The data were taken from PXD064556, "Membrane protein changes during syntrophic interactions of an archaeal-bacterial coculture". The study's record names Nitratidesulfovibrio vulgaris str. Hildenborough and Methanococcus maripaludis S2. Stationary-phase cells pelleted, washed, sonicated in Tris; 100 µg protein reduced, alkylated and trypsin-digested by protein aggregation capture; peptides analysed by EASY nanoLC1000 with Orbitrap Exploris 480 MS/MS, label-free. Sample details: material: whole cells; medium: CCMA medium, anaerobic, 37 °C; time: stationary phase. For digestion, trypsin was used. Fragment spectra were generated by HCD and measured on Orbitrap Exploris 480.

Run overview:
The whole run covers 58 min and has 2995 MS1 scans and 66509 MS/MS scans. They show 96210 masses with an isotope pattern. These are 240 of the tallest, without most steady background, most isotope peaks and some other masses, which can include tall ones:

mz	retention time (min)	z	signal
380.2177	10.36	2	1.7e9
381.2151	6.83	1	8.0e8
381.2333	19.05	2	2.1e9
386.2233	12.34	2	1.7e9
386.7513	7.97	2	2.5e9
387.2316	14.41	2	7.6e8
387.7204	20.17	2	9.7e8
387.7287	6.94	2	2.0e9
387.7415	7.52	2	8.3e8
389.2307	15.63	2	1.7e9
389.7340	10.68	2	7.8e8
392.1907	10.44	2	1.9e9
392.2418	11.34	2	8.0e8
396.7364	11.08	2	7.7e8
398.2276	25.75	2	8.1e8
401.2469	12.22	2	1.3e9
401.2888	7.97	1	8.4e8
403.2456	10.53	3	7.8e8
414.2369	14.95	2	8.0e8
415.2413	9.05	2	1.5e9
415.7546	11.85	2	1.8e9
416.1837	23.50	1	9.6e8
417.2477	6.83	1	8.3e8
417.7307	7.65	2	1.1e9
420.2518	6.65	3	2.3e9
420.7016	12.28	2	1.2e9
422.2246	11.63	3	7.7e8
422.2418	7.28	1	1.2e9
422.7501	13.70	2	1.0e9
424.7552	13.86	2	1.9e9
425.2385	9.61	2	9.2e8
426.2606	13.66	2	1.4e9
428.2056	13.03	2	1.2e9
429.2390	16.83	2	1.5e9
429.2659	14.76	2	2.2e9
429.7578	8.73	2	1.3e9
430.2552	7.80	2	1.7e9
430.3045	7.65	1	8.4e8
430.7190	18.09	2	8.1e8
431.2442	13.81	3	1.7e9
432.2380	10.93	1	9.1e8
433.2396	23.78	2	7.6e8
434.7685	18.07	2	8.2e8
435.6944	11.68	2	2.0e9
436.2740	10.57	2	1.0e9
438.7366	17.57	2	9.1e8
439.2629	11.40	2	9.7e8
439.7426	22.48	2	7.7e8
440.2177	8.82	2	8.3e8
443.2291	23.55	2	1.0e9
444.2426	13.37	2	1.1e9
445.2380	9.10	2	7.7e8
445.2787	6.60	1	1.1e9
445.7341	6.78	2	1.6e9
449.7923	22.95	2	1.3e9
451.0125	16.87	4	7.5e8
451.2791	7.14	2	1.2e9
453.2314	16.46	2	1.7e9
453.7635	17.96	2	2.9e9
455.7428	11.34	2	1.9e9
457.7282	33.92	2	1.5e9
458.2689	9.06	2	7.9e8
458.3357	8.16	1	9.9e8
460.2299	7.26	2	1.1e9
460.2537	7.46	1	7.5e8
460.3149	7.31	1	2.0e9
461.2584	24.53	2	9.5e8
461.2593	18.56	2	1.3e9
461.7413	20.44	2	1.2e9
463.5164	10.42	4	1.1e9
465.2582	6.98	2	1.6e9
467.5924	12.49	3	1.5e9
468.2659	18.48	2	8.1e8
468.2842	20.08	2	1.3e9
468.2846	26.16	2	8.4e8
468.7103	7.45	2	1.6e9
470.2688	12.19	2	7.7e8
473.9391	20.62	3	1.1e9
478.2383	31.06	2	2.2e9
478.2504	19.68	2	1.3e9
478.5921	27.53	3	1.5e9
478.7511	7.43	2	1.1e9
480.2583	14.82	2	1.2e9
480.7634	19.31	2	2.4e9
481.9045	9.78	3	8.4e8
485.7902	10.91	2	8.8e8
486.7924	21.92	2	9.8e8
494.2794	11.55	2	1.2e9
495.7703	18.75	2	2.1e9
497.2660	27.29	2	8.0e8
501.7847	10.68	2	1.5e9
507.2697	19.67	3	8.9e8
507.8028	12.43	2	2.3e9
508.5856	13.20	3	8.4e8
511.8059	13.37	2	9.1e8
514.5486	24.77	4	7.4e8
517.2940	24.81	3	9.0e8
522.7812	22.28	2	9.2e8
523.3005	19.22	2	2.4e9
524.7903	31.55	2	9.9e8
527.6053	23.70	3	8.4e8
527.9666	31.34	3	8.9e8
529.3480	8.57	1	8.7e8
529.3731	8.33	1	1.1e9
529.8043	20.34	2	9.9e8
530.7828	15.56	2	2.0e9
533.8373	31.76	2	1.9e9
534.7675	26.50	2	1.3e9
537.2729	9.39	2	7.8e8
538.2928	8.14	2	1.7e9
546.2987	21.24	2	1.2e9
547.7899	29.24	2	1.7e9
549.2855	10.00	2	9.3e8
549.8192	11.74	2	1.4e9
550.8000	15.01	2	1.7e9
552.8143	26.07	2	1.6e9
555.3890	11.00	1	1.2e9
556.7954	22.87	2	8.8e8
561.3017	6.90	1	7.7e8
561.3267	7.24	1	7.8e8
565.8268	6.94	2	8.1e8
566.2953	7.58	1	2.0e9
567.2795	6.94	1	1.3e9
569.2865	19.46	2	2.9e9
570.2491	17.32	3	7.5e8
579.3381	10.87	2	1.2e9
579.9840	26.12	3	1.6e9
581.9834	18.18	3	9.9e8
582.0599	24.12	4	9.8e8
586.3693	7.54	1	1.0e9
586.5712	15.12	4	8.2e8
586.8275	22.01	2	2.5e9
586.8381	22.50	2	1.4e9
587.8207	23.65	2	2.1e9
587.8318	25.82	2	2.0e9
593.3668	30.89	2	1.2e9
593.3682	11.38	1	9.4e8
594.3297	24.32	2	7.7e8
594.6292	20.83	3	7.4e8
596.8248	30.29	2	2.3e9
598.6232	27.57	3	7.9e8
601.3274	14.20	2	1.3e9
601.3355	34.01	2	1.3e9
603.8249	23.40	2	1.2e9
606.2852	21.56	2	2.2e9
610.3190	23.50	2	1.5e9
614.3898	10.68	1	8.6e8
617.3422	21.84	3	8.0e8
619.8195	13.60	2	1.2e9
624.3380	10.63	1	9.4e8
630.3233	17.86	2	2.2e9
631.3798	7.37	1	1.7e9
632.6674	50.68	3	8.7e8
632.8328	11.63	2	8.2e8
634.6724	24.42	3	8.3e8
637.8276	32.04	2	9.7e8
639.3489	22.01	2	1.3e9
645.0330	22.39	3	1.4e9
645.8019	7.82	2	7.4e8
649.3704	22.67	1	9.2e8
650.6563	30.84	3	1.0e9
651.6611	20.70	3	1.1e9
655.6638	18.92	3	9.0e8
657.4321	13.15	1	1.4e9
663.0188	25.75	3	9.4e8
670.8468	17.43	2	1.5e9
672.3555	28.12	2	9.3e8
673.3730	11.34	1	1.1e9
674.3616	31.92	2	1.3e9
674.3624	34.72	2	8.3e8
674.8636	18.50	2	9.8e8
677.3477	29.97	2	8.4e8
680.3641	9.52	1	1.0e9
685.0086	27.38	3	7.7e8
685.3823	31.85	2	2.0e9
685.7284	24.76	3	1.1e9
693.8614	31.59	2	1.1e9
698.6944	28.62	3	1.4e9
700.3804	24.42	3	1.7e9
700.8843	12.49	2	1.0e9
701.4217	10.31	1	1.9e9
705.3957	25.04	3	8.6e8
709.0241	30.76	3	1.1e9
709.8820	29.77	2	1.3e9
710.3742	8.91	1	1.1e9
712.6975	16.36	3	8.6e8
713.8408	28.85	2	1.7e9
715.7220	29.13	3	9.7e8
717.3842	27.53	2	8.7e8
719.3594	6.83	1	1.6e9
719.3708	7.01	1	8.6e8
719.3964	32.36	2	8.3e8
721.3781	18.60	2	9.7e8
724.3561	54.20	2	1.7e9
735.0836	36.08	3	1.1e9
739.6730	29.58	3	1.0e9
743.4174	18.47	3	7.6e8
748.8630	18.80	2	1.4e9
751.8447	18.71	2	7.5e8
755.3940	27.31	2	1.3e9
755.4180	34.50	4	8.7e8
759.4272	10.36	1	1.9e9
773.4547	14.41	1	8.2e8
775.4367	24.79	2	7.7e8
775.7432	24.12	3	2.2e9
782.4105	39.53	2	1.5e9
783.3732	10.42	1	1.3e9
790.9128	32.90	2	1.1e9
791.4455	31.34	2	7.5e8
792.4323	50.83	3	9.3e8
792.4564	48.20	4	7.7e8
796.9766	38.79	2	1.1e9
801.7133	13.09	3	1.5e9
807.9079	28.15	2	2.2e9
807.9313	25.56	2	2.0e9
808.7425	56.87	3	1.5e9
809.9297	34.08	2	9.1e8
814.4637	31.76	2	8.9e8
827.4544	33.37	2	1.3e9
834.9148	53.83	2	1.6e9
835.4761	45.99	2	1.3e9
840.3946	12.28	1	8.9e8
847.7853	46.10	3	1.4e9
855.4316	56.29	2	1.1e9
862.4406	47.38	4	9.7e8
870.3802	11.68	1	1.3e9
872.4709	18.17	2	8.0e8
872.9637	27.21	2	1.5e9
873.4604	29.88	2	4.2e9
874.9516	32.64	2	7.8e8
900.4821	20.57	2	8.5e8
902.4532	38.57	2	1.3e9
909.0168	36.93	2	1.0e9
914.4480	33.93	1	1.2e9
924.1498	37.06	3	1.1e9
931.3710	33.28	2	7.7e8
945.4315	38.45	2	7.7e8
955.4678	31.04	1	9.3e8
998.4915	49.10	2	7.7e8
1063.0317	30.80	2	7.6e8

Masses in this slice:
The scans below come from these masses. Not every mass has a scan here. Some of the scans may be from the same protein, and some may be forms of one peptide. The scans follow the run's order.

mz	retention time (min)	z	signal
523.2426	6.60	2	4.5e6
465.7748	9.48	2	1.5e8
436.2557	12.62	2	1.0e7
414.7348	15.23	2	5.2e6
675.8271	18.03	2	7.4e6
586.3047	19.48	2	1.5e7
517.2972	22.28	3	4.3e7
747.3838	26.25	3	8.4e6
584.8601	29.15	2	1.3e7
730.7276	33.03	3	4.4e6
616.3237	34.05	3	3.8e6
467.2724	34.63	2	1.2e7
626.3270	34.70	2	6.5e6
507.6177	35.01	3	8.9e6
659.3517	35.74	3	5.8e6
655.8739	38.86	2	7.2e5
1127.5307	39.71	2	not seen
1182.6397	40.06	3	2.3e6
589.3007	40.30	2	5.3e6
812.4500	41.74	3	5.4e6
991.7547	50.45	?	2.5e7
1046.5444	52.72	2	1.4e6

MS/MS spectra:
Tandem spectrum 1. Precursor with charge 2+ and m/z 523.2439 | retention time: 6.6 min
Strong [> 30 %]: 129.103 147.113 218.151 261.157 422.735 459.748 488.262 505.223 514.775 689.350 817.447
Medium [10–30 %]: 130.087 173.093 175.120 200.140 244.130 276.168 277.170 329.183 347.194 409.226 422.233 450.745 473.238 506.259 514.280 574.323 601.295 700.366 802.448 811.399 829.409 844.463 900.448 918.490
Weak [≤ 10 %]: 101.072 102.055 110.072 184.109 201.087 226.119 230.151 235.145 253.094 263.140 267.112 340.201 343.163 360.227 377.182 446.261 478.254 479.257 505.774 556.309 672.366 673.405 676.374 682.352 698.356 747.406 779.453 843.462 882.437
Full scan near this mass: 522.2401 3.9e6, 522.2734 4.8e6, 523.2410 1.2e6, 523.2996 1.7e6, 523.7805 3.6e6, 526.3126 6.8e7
Best match: not identified
Several fragments fit a peptide of similar m/z: AGTKDQVEAK (2+, m/z 523.78): y1 147.113, y2 218.151, y3 347.194, y4 446.261, b5 473.238, y5 574.323, b6 601.295, y6 689.350, b7 700.366, y7 817.447, b8 829.409, b9 900.448, y8 918.490

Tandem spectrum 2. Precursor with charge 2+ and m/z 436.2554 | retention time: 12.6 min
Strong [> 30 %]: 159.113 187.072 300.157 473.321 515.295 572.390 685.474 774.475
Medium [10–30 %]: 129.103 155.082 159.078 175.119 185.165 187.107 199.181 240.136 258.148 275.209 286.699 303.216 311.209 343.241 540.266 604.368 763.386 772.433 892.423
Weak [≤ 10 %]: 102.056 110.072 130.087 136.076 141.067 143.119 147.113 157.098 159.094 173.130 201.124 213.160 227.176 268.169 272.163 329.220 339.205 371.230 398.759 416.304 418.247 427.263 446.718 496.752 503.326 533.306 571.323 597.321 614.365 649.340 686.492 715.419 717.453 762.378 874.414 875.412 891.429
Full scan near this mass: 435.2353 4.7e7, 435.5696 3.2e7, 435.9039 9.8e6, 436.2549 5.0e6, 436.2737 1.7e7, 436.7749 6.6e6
Best match: VGTVPGVSR - 99%
From: L-seryl-tRNA(Sec) selenium transferase (selA, P61735, Nitratidesulfovibrio vulgaris)
Fragment assignments:
* 129.103 = a2
* 157.098 = b2
* 175.119 = y1
* 240.136 = b3-H2O
* 258.148 = b3
* 339.205 = b4-H2O
* 418.247 = y4
* 515.295 = y5
* 614.365 = y6
* 715.419 = y7
* 772.433 = y8

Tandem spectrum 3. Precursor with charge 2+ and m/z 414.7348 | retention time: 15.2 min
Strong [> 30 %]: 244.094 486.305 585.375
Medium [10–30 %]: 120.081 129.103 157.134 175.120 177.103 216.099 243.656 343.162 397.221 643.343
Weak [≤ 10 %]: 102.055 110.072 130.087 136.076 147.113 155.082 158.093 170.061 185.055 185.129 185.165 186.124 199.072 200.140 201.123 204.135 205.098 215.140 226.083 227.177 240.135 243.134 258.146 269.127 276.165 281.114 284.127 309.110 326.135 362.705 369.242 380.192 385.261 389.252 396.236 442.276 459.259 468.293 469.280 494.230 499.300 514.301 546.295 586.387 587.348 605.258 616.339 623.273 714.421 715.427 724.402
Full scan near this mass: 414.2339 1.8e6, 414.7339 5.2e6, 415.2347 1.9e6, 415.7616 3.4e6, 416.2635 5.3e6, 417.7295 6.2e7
Best match: NEVPTLR - 99%
From: L-seryl-tRNA(Sec) selenium transferase (selA, P61735, Nitratidesulfovibrio vulgaris)
Fragment assignments:
* 102.055 = immonium E
* 158.093 = y1-NH3
* 175.120 = y1
* 215.140 = TL internal
* 216.099 = a2
* 226.083 = b2-H2O
* 243.656 = y4(2+)
* 244.094 = b2
* 326.135 = b3-NH3
* 343.162 = b3
* 389.252 = y3
* 468.293 = y4-H2O
* 469.280 = y4-NH3
* 486.305 = y4
* 585.375 = y5
* 714.421 = y6

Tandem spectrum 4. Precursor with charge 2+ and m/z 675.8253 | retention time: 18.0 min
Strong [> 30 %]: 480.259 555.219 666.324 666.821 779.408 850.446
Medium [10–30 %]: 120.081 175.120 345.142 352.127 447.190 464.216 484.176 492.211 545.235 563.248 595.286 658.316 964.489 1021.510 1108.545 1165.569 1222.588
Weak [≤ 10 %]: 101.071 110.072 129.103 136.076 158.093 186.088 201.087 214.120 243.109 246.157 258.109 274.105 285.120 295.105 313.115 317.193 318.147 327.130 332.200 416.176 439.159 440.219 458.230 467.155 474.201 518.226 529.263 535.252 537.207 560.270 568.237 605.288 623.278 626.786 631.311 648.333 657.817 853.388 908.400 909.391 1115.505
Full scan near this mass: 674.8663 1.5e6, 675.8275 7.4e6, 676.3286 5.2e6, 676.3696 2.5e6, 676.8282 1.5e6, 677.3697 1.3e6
Best match: QGGSGNAIADYAAR - 99%
From: Membrane protein, putative (DVU_1252, Q72CN1, Nitratidesulfovibrio vulgaris)
Fragment assignments:
* 101.071 = a1
* 136.076 = immonium Y
* 158.093 = a2
* 175.120 = y1
* 186.088 = b2
* 243.109 = b3
* 246.157 = y2
* 313.115 = b4-NH3
* 317.193 = y3
* 480.259 = y4
* 484.176 = b6-NH3
* 555.219 = b7-NH3
* 595.286 = y5
* 666.324 = y6
* 666.821 = p-H2O(2+)
* 779.408 = y7
* 850.446 = y8
* 853.388 = b10-H2O
* 964.489 = y9
* 1021.510 = y10
* 1108.545 = y11
* 1165.569 = y12
* 1222.588 = y13

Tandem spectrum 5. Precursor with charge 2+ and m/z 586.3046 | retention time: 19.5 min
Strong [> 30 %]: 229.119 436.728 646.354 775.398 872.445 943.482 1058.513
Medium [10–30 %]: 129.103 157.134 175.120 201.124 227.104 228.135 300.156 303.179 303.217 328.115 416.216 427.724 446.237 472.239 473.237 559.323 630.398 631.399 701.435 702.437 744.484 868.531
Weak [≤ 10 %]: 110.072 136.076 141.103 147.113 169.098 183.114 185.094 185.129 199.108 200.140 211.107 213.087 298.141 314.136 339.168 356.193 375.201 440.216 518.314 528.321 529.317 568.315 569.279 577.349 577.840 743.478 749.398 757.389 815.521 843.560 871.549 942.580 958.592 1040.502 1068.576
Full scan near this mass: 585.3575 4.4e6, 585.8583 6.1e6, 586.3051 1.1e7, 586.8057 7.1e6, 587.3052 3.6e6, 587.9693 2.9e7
Best match: IDAPESLAAER - 99%
From: L-seryl-tRNA(Sec) selenium transferase (selA, P61735, Nitratidesulfovibrio vulgaris)
Fragment assignments:
* 141.103 = AP-CO internal
* 157.134 = LA-CO internal
* 169.098 = AP internal
* 175.120 = y1
* 185.129 = LA internal
* 199.108 = PE-CO internal
* 201.124 = a2
* 211.107 = b2-H2O
* 227.104 = PE internal
* 229.119 = b2
* 298.141 = APE internal
* 300.156 = b3
* 314.136 = PES internal
* 375.201 = y3
* 427.724 = y8-H2O(2+)
* 436.728 = y8(2+)
* 446.237 = y4
* 559.323 = y5
* 646.354 = y6
* 757.389 = y7-H2O
* 775.398 = y7
* 872.445 = y8
* 943.482 = y9
* 1040.502 = y10-H2O
* 1058.513 = y10
Further peaks fit a co-eluting peptide: LNAGLAIVDKR (2+, m/z 585.36): b2 228.135, y2 303.217, b4 356.193, y5 630.398, y6 701.435, y9 942.580

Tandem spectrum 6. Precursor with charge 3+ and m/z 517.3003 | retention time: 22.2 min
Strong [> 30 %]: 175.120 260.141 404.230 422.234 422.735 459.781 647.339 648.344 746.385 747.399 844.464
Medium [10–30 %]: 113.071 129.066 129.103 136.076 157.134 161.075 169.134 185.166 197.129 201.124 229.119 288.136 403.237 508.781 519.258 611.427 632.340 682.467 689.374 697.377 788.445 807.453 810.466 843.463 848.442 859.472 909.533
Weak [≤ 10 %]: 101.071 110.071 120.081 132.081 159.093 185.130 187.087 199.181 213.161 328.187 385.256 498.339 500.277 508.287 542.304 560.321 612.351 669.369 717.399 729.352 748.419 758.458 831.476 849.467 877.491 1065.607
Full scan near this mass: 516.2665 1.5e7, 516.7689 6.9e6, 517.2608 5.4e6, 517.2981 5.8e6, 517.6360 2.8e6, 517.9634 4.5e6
Best match: VLNGTGVVIHTNLGR - 90%
From: L-seryl-tRNA(Sec) selenium transferase (selA, P61735, Nitratidesulfovibrio vulgaris)
Fragment assignments:
* 110.071 = immonium H
* 175.120 = y1
* 185.166 = a2
* 213.161 = b2
* 542.304 = y5-H2O
* 560.321 = y5
* 612.351 = y12(2+)
* 669.369 = y13(2+)
* 697.377 = y6
* 717.399 = y14-NH3(2+)
* 810.466 = y7
* 909.533 = y8
* 1065.607 = y10

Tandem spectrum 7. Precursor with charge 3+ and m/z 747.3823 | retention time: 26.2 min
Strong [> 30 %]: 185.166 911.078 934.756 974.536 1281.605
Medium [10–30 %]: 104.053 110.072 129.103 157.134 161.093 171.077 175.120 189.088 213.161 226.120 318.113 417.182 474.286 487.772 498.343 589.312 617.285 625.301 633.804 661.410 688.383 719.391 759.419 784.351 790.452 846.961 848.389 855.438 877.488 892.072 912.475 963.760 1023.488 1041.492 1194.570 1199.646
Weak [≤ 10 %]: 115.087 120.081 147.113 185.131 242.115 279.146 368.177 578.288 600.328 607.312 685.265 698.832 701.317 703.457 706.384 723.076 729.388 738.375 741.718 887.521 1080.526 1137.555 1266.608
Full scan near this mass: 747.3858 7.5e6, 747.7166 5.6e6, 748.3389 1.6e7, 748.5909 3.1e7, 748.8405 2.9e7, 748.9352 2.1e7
Best match: ADMVMHVKEPQPSEYPLIR - 99%
From: Alanine dehydrogenase (ald, Q72EK7, Nitratidesulfovibrio vulgaris)
Fragment assignments:
* 104.053 = immonium M
* 110.072 = immonium H
* 175.120 = y1
* 318.113 = b3
* 368.177 = VMH internal
* 417.182 = b4
* 487.772 = y8(2+)
* 498.343 = y4
* 600.328 = y10(2+)
* 633.804 = b11(2+)
* 661.410 = y5
* 784.351 = b7
* 790.452 = y6
* 846.961 = y14(2+)
* 877.488 = y7
* 912.475 = y15(2+)
* 974.536 = y8
* 1023.488 = b9-H2O
* 1041.492 = b9
* 1199.646 = y10
* 1266.608 = b11
Further peaks fit a co-eluting peptide: IVSGGGSTEVELSMK (2+, m/z 747.38): y1 147.113, b2 213.161, y5 607.312, y6 706.384, y10 1080.526, y11 1137.555, y12 1194.570, y13 1281.605

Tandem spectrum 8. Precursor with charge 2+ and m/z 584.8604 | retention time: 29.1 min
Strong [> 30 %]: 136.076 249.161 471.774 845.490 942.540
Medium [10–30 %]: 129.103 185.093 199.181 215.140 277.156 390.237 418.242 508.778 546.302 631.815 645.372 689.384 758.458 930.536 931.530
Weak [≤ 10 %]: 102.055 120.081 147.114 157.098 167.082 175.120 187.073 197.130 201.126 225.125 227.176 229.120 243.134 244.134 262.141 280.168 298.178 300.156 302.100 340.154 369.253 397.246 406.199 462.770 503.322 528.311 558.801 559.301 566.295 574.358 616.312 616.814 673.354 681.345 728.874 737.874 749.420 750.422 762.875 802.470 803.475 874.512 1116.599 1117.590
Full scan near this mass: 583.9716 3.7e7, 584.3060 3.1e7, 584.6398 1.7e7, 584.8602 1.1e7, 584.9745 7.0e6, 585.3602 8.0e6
Best match: LLPSLVQSVGR - 99%
From: L-seryl-tRNA(Sec) selenium transferase (selA, P61735, Nitratidesulfovibrio vulgaris)
Fragment assignments:
* 175.120 = y1
* 199.181 = a2
* 227.176 = b2
* 280.168 = LPS-H2O internal
* 298.178 = LPS internal
* 397.246 = PSLV internal
* 418.242 = y4
* 462.770 = y9-H2O(2+)
* 471.774 = y9(2+)
* 528.311 = y10(2+)
* 546.302 = y5
* 645.372 = y6
* 758.458 = y7
* 845.490 = y8
* 942.540 = y9
Further peaks fit a co-eluting peptide: YIELDGEGAIDAIKDK (3+, m/z 583.97): y1 147.114, y2 262.141, b2 277.156, y3 390.237, b3 406.199, y4 503.322, y5 574.358, y6 689.384, y7 802.470, y11 1116.599

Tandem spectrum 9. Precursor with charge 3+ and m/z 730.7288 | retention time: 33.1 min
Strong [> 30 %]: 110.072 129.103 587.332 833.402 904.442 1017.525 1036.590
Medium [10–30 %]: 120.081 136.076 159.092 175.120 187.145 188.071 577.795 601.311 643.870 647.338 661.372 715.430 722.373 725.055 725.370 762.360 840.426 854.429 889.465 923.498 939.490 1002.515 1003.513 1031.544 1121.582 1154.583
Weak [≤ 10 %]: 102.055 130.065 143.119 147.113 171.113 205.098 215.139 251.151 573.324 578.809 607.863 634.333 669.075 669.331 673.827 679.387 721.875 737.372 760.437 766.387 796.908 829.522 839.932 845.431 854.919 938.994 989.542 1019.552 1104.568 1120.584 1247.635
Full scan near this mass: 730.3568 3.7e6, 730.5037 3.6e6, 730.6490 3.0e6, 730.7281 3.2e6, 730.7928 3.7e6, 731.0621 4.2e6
Best match: KGQVVFTYLHLAADEELTR - 99%
From: Alanine dehydrogenase (ald, Q72EK7, Nitratidesulfovibrio vulgaris)
Fragment assignments:
* 102.055 = immonium E
* 110.072 = immonium H
* 120.081 = immonium F
* 136.076 = immonium Y
* 175.120 = y1
* 187.145 = LT-CO internal
* 215.139 = LT internal
* 251.151 = LH internal
* 577.795 = y10(2+)
* 578.809 = b10-NH3(2+)
* 587.332 = b10(2+)
* 634.333 = y11(2+)
* 643.870 = b11(2+)
* 647.338 = y5
* 679.387 = b12(2+)
* 725.055 = p-NH3(3+)
* 760.437 = b7
* 762.360 = y6
* 766.387 = y13(2+)
* 833.402 = y7
* 839.932 = y14(2+)
* 889.465 = y15(2+)
* 904.442 = y8
* 923.498 = b8
* 938.994 = y16(2+)
* 1017.525 = y9
* 1019.552 = b9-NH3
* 1031.544 = y18(2+)
* 1036.590 = b9
* 1154.583 = y10

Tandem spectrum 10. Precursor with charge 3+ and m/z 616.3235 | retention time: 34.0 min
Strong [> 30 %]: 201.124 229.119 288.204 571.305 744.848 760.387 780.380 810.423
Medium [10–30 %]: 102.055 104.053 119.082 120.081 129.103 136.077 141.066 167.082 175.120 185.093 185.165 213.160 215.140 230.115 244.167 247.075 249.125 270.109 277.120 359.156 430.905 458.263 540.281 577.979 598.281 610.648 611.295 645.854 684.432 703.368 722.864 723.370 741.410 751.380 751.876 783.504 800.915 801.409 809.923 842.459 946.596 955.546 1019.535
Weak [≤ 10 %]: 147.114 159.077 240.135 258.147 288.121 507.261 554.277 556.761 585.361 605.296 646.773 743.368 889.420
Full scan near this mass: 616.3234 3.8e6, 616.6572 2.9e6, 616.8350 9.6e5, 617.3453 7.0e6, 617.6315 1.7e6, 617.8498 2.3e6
Best match: DLVNDFLDARREDIR - 99%
From: L-seryl-tRNA(Sec) selenium transferase (selA, P61735, Nitratidesulfovibrio vulgaris)
Fragment assignments:
* 102.055 = immonium E
* 120.081 = immonium F
* 175.120 = y1
* 185.165 = LV-CO internal
* 201.124 = a2
* 213.160 = LV internal
* 229.119 = b2
* 288.204 = y2
* 458.263 = y7(2+)
* 507.261 = y8-NH3(2+)
* 540.281 = y13(3+)
* 577.979 = y14(3+)
* 610.648 = p-NH3(3+)
* 645.854 = y10(2+)
* 703.368 = y11(2+)
* 722.864 = b12(2+)
* 723.370 = b12(2+) 13C
* 751.380 = y12-H2O(2+)
* 751.876 = y12-NH3(2+)
* 760.387 = y12(2+)
* 780.380 = b13(2+)
* 800.915 = y13-H2O(2+)
* 801.409 = y13-NH3(2+)
* 809.923 = y13(2+)
* 810.423 = y13(2+) 13C

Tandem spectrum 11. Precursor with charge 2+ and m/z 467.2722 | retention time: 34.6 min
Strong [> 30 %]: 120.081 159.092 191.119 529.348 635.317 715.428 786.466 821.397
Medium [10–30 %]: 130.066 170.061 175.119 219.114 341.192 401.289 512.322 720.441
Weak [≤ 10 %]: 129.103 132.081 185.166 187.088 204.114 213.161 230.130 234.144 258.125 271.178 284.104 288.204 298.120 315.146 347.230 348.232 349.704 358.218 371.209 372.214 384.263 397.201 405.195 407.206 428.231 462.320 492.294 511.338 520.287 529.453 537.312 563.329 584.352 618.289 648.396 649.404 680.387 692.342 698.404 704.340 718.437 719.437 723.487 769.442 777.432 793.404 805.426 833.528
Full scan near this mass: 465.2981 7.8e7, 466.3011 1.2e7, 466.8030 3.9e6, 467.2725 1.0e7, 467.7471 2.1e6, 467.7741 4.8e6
Best match: FAWQLIR - 99%
From: Membrane protein, putative (DVU_1252, Q72CN1, Nitratidesulfovibrio vulgaris)
Fragment assignments:
* 120.081 = immonium F
* 159.092 = immonium W
* 175.119 = y1
* 191.119 = a2
* 219.114 = b2
* 230.130 = AW-CO internal
* 258.125 = AW internal
* 271.178 = y2-NH3
* 288.204 = y2
* 315.146 = WQ internal
* 349.704 = y5-NH3(2+)
* 358.218 = y5(2+)
* 384.263 = y3-NH3
* 401.289 = y3
* 405.195 = b3
* 428.231 = WQL internal
* 511.338 = y4-H2O
* 512.322 = y4-NH3
* 529.348 = y4
* 698.404 = y5-NH3
* 715.428 = y5
* 769.442 = y6-NH3
* 786.466 = y6

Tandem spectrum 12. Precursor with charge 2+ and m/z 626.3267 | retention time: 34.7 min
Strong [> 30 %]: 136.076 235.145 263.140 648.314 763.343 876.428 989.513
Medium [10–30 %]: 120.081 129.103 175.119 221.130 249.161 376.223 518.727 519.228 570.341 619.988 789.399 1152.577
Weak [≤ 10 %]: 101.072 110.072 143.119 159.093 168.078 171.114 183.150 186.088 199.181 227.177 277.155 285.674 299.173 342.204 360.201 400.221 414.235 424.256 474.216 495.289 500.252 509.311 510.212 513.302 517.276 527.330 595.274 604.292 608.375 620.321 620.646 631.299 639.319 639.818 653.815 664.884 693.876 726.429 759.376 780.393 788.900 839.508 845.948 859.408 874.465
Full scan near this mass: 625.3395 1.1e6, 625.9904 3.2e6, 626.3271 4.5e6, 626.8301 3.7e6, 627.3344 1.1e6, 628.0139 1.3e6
Best match: VYILDMNLDR - 99%
From: Alanine dehydrogenase (ald, Q72EK7, Nitratidesulfovibrio vulgaris)
Fragment assignments:
* 136.076 = immonium Y
* 175.119 = y1
* 199.181 = IL-CO internal
* 227.177 = IL internal
* 235.145 = a2
* 249.161 = YI-CO internal
* 263.140 = b2
* 277.155 = YI internal
* 342.204 = ILD internal
* 376.223 = b3
* 500.252 = y4-NH3
* 517.276 = y4
* 648.314 = y5
* 763.343 = y6
* 859.408 = y7-NH3
* 876.428 = y7
* 989.513 = y8
* 1152.577 = y9

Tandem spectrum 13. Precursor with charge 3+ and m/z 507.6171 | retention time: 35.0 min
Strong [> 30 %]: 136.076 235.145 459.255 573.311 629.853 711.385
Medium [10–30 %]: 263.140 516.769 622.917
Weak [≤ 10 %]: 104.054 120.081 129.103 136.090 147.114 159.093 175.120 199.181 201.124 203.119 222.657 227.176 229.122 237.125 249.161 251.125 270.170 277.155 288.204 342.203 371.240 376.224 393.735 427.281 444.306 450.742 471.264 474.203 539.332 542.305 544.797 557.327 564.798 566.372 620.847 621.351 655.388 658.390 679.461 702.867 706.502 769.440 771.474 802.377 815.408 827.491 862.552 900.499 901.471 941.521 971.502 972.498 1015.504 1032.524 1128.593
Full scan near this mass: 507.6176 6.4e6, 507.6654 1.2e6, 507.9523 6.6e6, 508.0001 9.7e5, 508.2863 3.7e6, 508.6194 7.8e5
Relative to scan 12, this peptide measures about 269.19 Da heavier. The peaks in common include that scan's b2, b3 and y1. Moved by the same mass: scan 12's y6 to 1032.524 (y8 here).
Best match: VYILDMNLDRLR - 99%
From: Alanine dehydrogenase (ald, Q72EK7, Nitratidesulfovibrio vulgaris)
Fragment assignments:
* 104.054 = immonium M
* 136.076 = immonium Y
* 175.120 = y1
* 199.181 = IL-CO internal
* 222.657 = y3(2+)
* 227.176 = IL internal
* 235.145 = a2
* 249.161 = YI-CO internal
* 263.140 = b2
* 277.155 = YI internal
* 288.204 = y2
* 342.203 = ILD internal
* 376.224 = b3
* 393.735 = y6(2+)
* 427.281 = y3-NH3
* 444.306 = y3
* 450.742 = y7-NH3(2+)
* 459.255 = y7(2+)
* 474.203 = LDMN internal
* 516.769 = y8(2+)
* 542.305 = y4-NH3
* 564.798 = y9-NH3(2+)
* 573.311 = y9(2+)
* 620.847 = y10-H2O(2+)
* 629.853 = y10(2+)
* 655.388 = y5-NH3
* 702.867 = y11-NH3(2+)
* 711.385 = y11(2+)
* 769.440 = y6-NH3
* 1015.504 = y8-NH3
* 1032.524 = y8
* 1128.593 = y9-NH3

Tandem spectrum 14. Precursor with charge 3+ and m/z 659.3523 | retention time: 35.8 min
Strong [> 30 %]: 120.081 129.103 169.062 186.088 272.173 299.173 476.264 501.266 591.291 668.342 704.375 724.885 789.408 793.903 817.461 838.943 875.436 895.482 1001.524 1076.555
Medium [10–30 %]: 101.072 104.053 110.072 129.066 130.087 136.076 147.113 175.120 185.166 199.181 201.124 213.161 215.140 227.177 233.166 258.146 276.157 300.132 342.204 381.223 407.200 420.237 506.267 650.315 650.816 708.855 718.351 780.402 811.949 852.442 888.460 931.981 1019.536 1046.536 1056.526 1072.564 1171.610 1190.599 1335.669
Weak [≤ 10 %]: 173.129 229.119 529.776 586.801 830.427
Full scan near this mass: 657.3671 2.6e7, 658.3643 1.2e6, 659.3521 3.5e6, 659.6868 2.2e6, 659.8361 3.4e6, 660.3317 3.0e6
Best match: GQLVEIGGSFRIPDVMEK as its M+1 isotope - 99%
From: L-seryl-tRNA(Sec) selenium transferase (selA, P61735, Nitratidesulfovibrio vulgaris)
Fragment assignments:
* 101.072 = immonium Q
* 104.053 = immonium M
* 120.081 = immonium F
* 129.103 = y1-H2O
* 130.087 = y1-NH3
* 147.113 = y1
* 169.062 = b2-NH3
* 186.088 = b2
* 258.146 = y2-H2O
* 276.157 = y2
* 299.173 = b3
* 342.204 = LVE internal
* 407.200 = y3
* 506.267 = y4
* 668.342 = y12(2+)
* 718.351 = y6
* 724.885 = y13(2+)
* 780.402 = y14-H2O(2+)
* 789.408 = y14(2+)
* 830.427 = y15-NH3(2+)
* 838.943 = y15(2+)
* 895.482 = y16(2+)
* 1335.669 = y12

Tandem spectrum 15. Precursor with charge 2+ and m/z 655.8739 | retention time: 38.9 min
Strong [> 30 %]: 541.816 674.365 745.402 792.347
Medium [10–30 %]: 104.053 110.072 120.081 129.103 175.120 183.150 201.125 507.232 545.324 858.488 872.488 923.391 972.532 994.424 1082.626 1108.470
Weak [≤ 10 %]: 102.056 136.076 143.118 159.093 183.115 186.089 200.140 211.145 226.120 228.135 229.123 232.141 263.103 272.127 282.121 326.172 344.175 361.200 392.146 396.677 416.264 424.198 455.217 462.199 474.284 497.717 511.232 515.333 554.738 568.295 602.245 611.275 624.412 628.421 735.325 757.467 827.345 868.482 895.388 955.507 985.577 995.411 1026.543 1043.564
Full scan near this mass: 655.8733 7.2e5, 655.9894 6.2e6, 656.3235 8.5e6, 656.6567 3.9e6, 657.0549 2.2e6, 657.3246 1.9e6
Best match: EVPLDELVALGR - 99%
From: L-seryl-tRNA(Sec) selenium transferase (selA, P61735, Nitratidesulfovibrio vulgaris)
Fragment assignments:
* 102.056 = a1
* 175.120 = y1
* 201.125 = a2
* 229.123 = b2
* 232.141 = y2
* 326.172 = b3
* 416.264 = y4
* 455.217 = PLDE internal
* 515.333 = y5
* 541.816 = y10(2+)
* 628.421 = y6
* 757.467 = y7
* 872.488 = y8
* 985.577 = y9
* 1082.626 = y10
Further peaks fit a co-eluting peptide: SGHPGAPMGMANIAEALWR (3+, m/z 655.99): b3 282.121, y2 361.200, y3 474.284, b6 507.232, y4 545.324, y5 674.365, b8 735.325, y6 745.402, b9 792.347, y7 858.488, b10 923.391, y8 972.532, b11 994.424, y9 1043.564, b12 1108.470

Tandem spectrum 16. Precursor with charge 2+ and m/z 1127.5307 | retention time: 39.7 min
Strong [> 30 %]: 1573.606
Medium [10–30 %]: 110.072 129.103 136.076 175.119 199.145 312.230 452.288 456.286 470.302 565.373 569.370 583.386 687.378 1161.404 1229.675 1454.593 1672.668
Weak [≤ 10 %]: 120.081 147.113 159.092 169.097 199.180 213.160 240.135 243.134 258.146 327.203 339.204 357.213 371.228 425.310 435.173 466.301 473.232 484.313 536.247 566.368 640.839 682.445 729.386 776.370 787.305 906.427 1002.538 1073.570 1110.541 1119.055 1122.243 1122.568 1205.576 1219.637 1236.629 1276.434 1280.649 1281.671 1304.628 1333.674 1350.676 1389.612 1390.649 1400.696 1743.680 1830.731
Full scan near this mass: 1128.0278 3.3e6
Best match: none found

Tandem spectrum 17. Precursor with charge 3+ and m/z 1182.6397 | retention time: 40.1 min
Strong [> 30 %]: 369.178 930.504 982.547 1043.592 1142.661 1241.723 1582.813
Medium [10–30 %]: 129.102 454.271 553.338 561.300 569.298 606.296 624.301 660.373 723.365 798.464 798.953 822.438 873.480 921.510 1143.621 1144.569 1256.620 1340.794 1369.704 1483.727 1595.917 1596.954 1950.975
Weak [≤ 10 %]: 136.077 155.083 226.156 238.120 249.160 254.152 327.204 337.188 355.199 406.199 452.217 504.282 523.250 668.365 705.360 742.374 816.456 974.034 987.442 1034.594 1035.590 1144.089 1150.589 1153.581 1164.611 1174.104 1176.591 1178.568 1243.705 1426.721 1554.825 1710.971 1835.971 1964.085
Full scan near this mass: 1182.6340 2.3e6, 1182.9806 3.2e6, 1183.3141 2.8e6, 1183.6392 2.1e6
Best match: YLEMAQGGHGVLLGGVPGVDPGTVVVIGGGVVGTNAAK - 99%
From: Alanine dehydrogenase (ald, Q72EK7, Nitratidesulfovibrio vulgaris)
Fragment assignments:
* 129.102 = y1-H2O
* 136.077 = immonium Y
* 155.083 = PG internal
* 249.160 = a2
* 254.152 = GVP internal
* 327.204 = LGGV internal
* 355.199 = PGTV internal
* 369.178 = PGVD internal
* 406.199 = b3
* 454.271 = PGTVV internal
* 504.282 = y5
* 523.250 = PGVDPG internal
* 553.338 = PGTVVV internal
* 561.300 = y6
* 660.373 = y7
* 705.360 = b14-NH3(2+)
* 742.374 = b15(2+)
* 798.464 = y18(2+)
* 816.456 = y9
* 873.480 = y10
* 930.504 = y11
* 974.034 = y22-NH3(2+)
* 982.547 = y22(2+)
* 987.442 = b9
* 1043.592 = y12
* 1142.661 = y13
* 1144.089 = b24-H2O(2+)
* 1144.569 = b24-NH3(2+)
* 1241.723 = y14
* 1256.620 = b12
* 1340.794 = y15
* 1369.704 = b13
* 1426.721 = b14
* 1483.727 = b15
* 1554.825 = a16
* 1582.813 = b16
* 1595.917 = y18
* 1710.971 = y19
* 1835.971 = b19
* 1950.975 = b20
* 1964.085 = y22

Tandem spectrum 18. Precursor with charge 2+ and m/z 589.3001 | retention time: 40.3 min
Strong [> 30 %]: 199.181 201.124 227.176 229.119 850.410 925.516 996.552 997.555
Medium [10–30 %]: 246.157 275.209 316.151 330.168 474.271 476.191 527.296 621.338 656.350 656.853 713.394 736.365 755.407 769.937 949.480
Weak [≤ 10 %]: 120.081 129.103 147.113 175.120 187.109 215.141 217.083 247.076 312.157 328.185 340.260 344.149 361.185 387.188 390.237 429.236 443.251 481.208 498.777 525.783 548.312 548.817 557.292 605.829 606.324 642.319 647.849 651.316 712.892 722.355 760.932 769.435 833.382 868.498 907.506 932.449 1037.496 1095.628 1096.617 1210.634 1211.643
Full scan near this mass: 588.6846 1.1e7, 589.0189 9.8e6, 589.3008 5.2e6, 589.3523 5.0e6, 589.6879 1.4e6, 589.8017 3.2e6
Best match: DLVNDFLDAR - 99%
From: L-seryl-tRNA(Sec) selenium transferase (selA, P61735, Nitratidesulfovibrio vulgaris)
Fragment assignments:
* 120.081 = immonium F
* 175.120 = y1
* 201.124 = a2
* 229.119 = b2
* 246.157 = y2
* 328.185 = b3
* 361.185 = y3
* 474.271 = y4
* 621.338 = y5
* 736.365 = y6
* 833.382 = y7-NH3
* 850.410 = y7
* 932.449 = b8
* 949.480 = y8
Further peaks fit a co-eluting peptide: LLLLTDVAGILDHDKK (3+, m/z 588.68): y1 147.113, b2 227.176, y2 275.209, b3 340.260, y3 390.237, y4 527.296, y5 642.319, y6 755.407, y7 868.498, y8 925.516, y9 996.552, y10 1095.628

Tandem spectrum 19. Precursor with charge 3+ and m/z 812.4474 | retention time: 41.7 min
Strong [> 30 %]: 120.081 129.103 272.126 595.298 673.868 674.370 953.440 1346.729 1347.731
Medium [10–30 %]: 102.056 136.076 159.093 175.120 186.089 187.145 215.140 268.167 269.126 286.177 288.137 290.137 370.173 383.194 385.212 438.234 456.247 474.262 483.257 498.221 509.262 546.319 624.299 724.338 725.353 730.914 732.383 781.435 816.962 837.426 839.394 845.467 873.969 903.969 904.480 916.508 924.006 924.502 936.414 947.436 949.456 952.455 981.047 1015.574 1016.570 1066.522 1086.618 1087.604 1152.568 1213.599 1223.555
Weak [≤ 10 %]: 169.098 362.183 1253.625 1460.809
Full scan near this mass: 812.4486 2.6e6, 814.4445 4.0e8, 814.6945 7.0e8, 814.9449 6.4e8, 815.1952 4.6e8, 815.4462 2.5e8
Best match: TSTLALTN[Deamidated]ATLPYAVALADKGWR as its M+1 isotope - 85% / TSTLALTNATLPYAVALADKGWR as its M+2 isotope - 5%
From: Alanine dehydrogenase (ald, Q72EK7, Nitratidesulfovibrio vulgaris)
Fragment assignments for the first candidate:
* 136.076 = immonium Y
* 159.093 = immonium W
* 175.120 = y1
* 268.167 = TLA-H2O internal
* 272.126 = b3-H2O
* 286.177 = TLA internal
* 290.137 = b3
* 385.212 = b4-H2O
* 456.247 = b5-H2O
* 474.262 = b5
* 546.319 = y4
* 673.868 = y12(2+)
* 674.370 = y12(2+) 13C
* 732.383 = y6
* 845.467 = y7
* 873.969 = y16(2+)
* 916.508 = y8
* 924.502 = y17(2+)
* 981.047 = y18(2+)
* 1015.574 = y9
* 1016.570 = y9 13C
* 1086.618 = y10
* 1346.729 = y12
* 1347.731 = y12 13C

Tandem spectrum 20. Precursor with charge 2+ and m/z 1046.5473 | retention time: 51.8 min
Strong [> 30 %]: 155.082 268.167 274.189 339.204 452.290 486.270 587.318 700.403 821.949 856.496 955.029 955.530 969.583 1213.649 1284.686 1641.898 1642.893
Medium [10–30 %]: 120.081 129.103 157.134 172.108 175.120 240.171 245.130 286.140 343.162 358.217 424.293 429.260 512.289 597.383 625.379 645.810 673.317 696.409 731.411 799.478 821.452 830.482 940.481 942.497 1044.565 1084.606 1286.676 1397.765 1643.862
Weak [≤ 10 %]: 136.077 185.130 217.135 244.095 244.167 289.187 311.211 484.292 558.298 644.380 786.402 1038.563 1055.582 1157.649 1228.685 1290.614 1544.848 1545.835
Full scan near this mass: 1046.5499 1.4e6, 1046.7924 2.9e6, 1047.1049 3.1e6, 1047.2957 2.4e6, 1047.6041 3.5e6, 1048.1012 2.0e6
Best match: GLASQESKTIGNFWADLVR - 25% / EGGITRSAYQQALGAEVSVR - 20%
From: Potassium-transporting ATPase potassium-binding subunit (kdpA, Q725T6, Nitratidesulfovibrio vulgaris), if the peptide is right
Fragment assignments for the first candidate:
* 120.081 = immonium F
* 175.120 = y1
* 274.189 = y2
* 484.292 = y4-H2O
* 587.318 = y10-NH3(2+)
* 673.317 = b7
Further peaks fit a co-eluting peptide: ALPGLPFIAEDLGVITPDVR (2+, m/z 1047.09): b2 185.130, b4 339.204, b5 452.290, y4 486.270, b7 696.409, y6 700.403, y10 1084.606, y11 1213.649, y12 1284.686, y13 1397.765

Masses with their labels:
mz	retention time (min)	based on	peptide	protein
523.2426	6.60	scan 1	unlabelled	-
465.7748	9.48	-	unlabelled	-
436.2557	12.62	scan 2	VGTVPGVSR	selA
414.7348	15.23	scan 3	NEVPTLR	selA
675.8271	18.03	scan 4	QGGSGNAIADYAAR	Membrane protein, putative (Q72CN1)
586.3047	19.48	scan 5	IDAPESLAAER	selA
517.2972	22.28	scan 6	VLNGTGVVIHTNLGR	selA
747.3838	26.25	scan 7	ADMVMHVKEPQPSEYPLIR	ald
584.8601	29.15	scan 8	LLPSLVQSVGR	selA
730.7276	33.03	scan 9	KGQVVFTYLHLAADEELTR	ald
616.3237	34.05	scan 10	DLVNDFLDARREDIR	selA
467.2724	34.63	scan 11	FAWQLIR	Membrane protein, putative (Q72CN1)
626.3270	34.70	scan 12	VYILDMNLDR	ald
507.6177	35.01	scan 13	VYILDMNLDRLR	ald
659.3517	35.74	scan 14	GQLVEIGGSFRIPDVMEK as its M+1 isotope	selA
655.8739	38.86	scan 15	EVPLDELVALGR	selA
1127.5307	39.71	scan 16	unlabelled	-
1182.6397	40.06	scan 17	YLEMAQGGHGVLLGGVPGVDPGTVVVIGGGVVGTNAAK	ald
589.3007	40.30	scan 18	DLVNDFLDAR	selA
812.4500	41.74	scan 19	TSTLALTN[Deamidated]ATLPYAVALADKGWR as its M+1 isotope	ald
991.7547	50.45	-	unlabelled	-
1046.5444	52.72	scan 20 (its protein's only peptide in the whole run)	GLASQESKTIGNFWADLVR (only a guess)	kdpA, if the peptide is right (rests on one peptide)

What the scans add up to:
- Scans 2, 3, 5, 6, 8, 10, 14, 15 and 18: 9 peptides of L-seryl-tRNA(Sec) selenium transferase (selA, P61735, Nitratidesulfovibrio vulgaris). These scans cover residues 38-52, 56-77, 86-100, 178-195, 241-252, 352-358 and 388-396 of its 469 residues.
- Scans 4 and 11: 2 peptides of Membrane protein, putative (DVU_1252, Q72CN1, Nitratidesulfovibrio vulgaris). These scans cover residues 553-559 and 680-693 of its 758 residues.
- Scans 7, 9, 12, 13, 17 and 19: 6 peptides of Alanine dehydrogenase (ald, Q72EK7, Nitratidesulfovibrio vulgaris). These scans cover residues 68-105, 148-185, 194-205 and 308-330 of its 370 residues.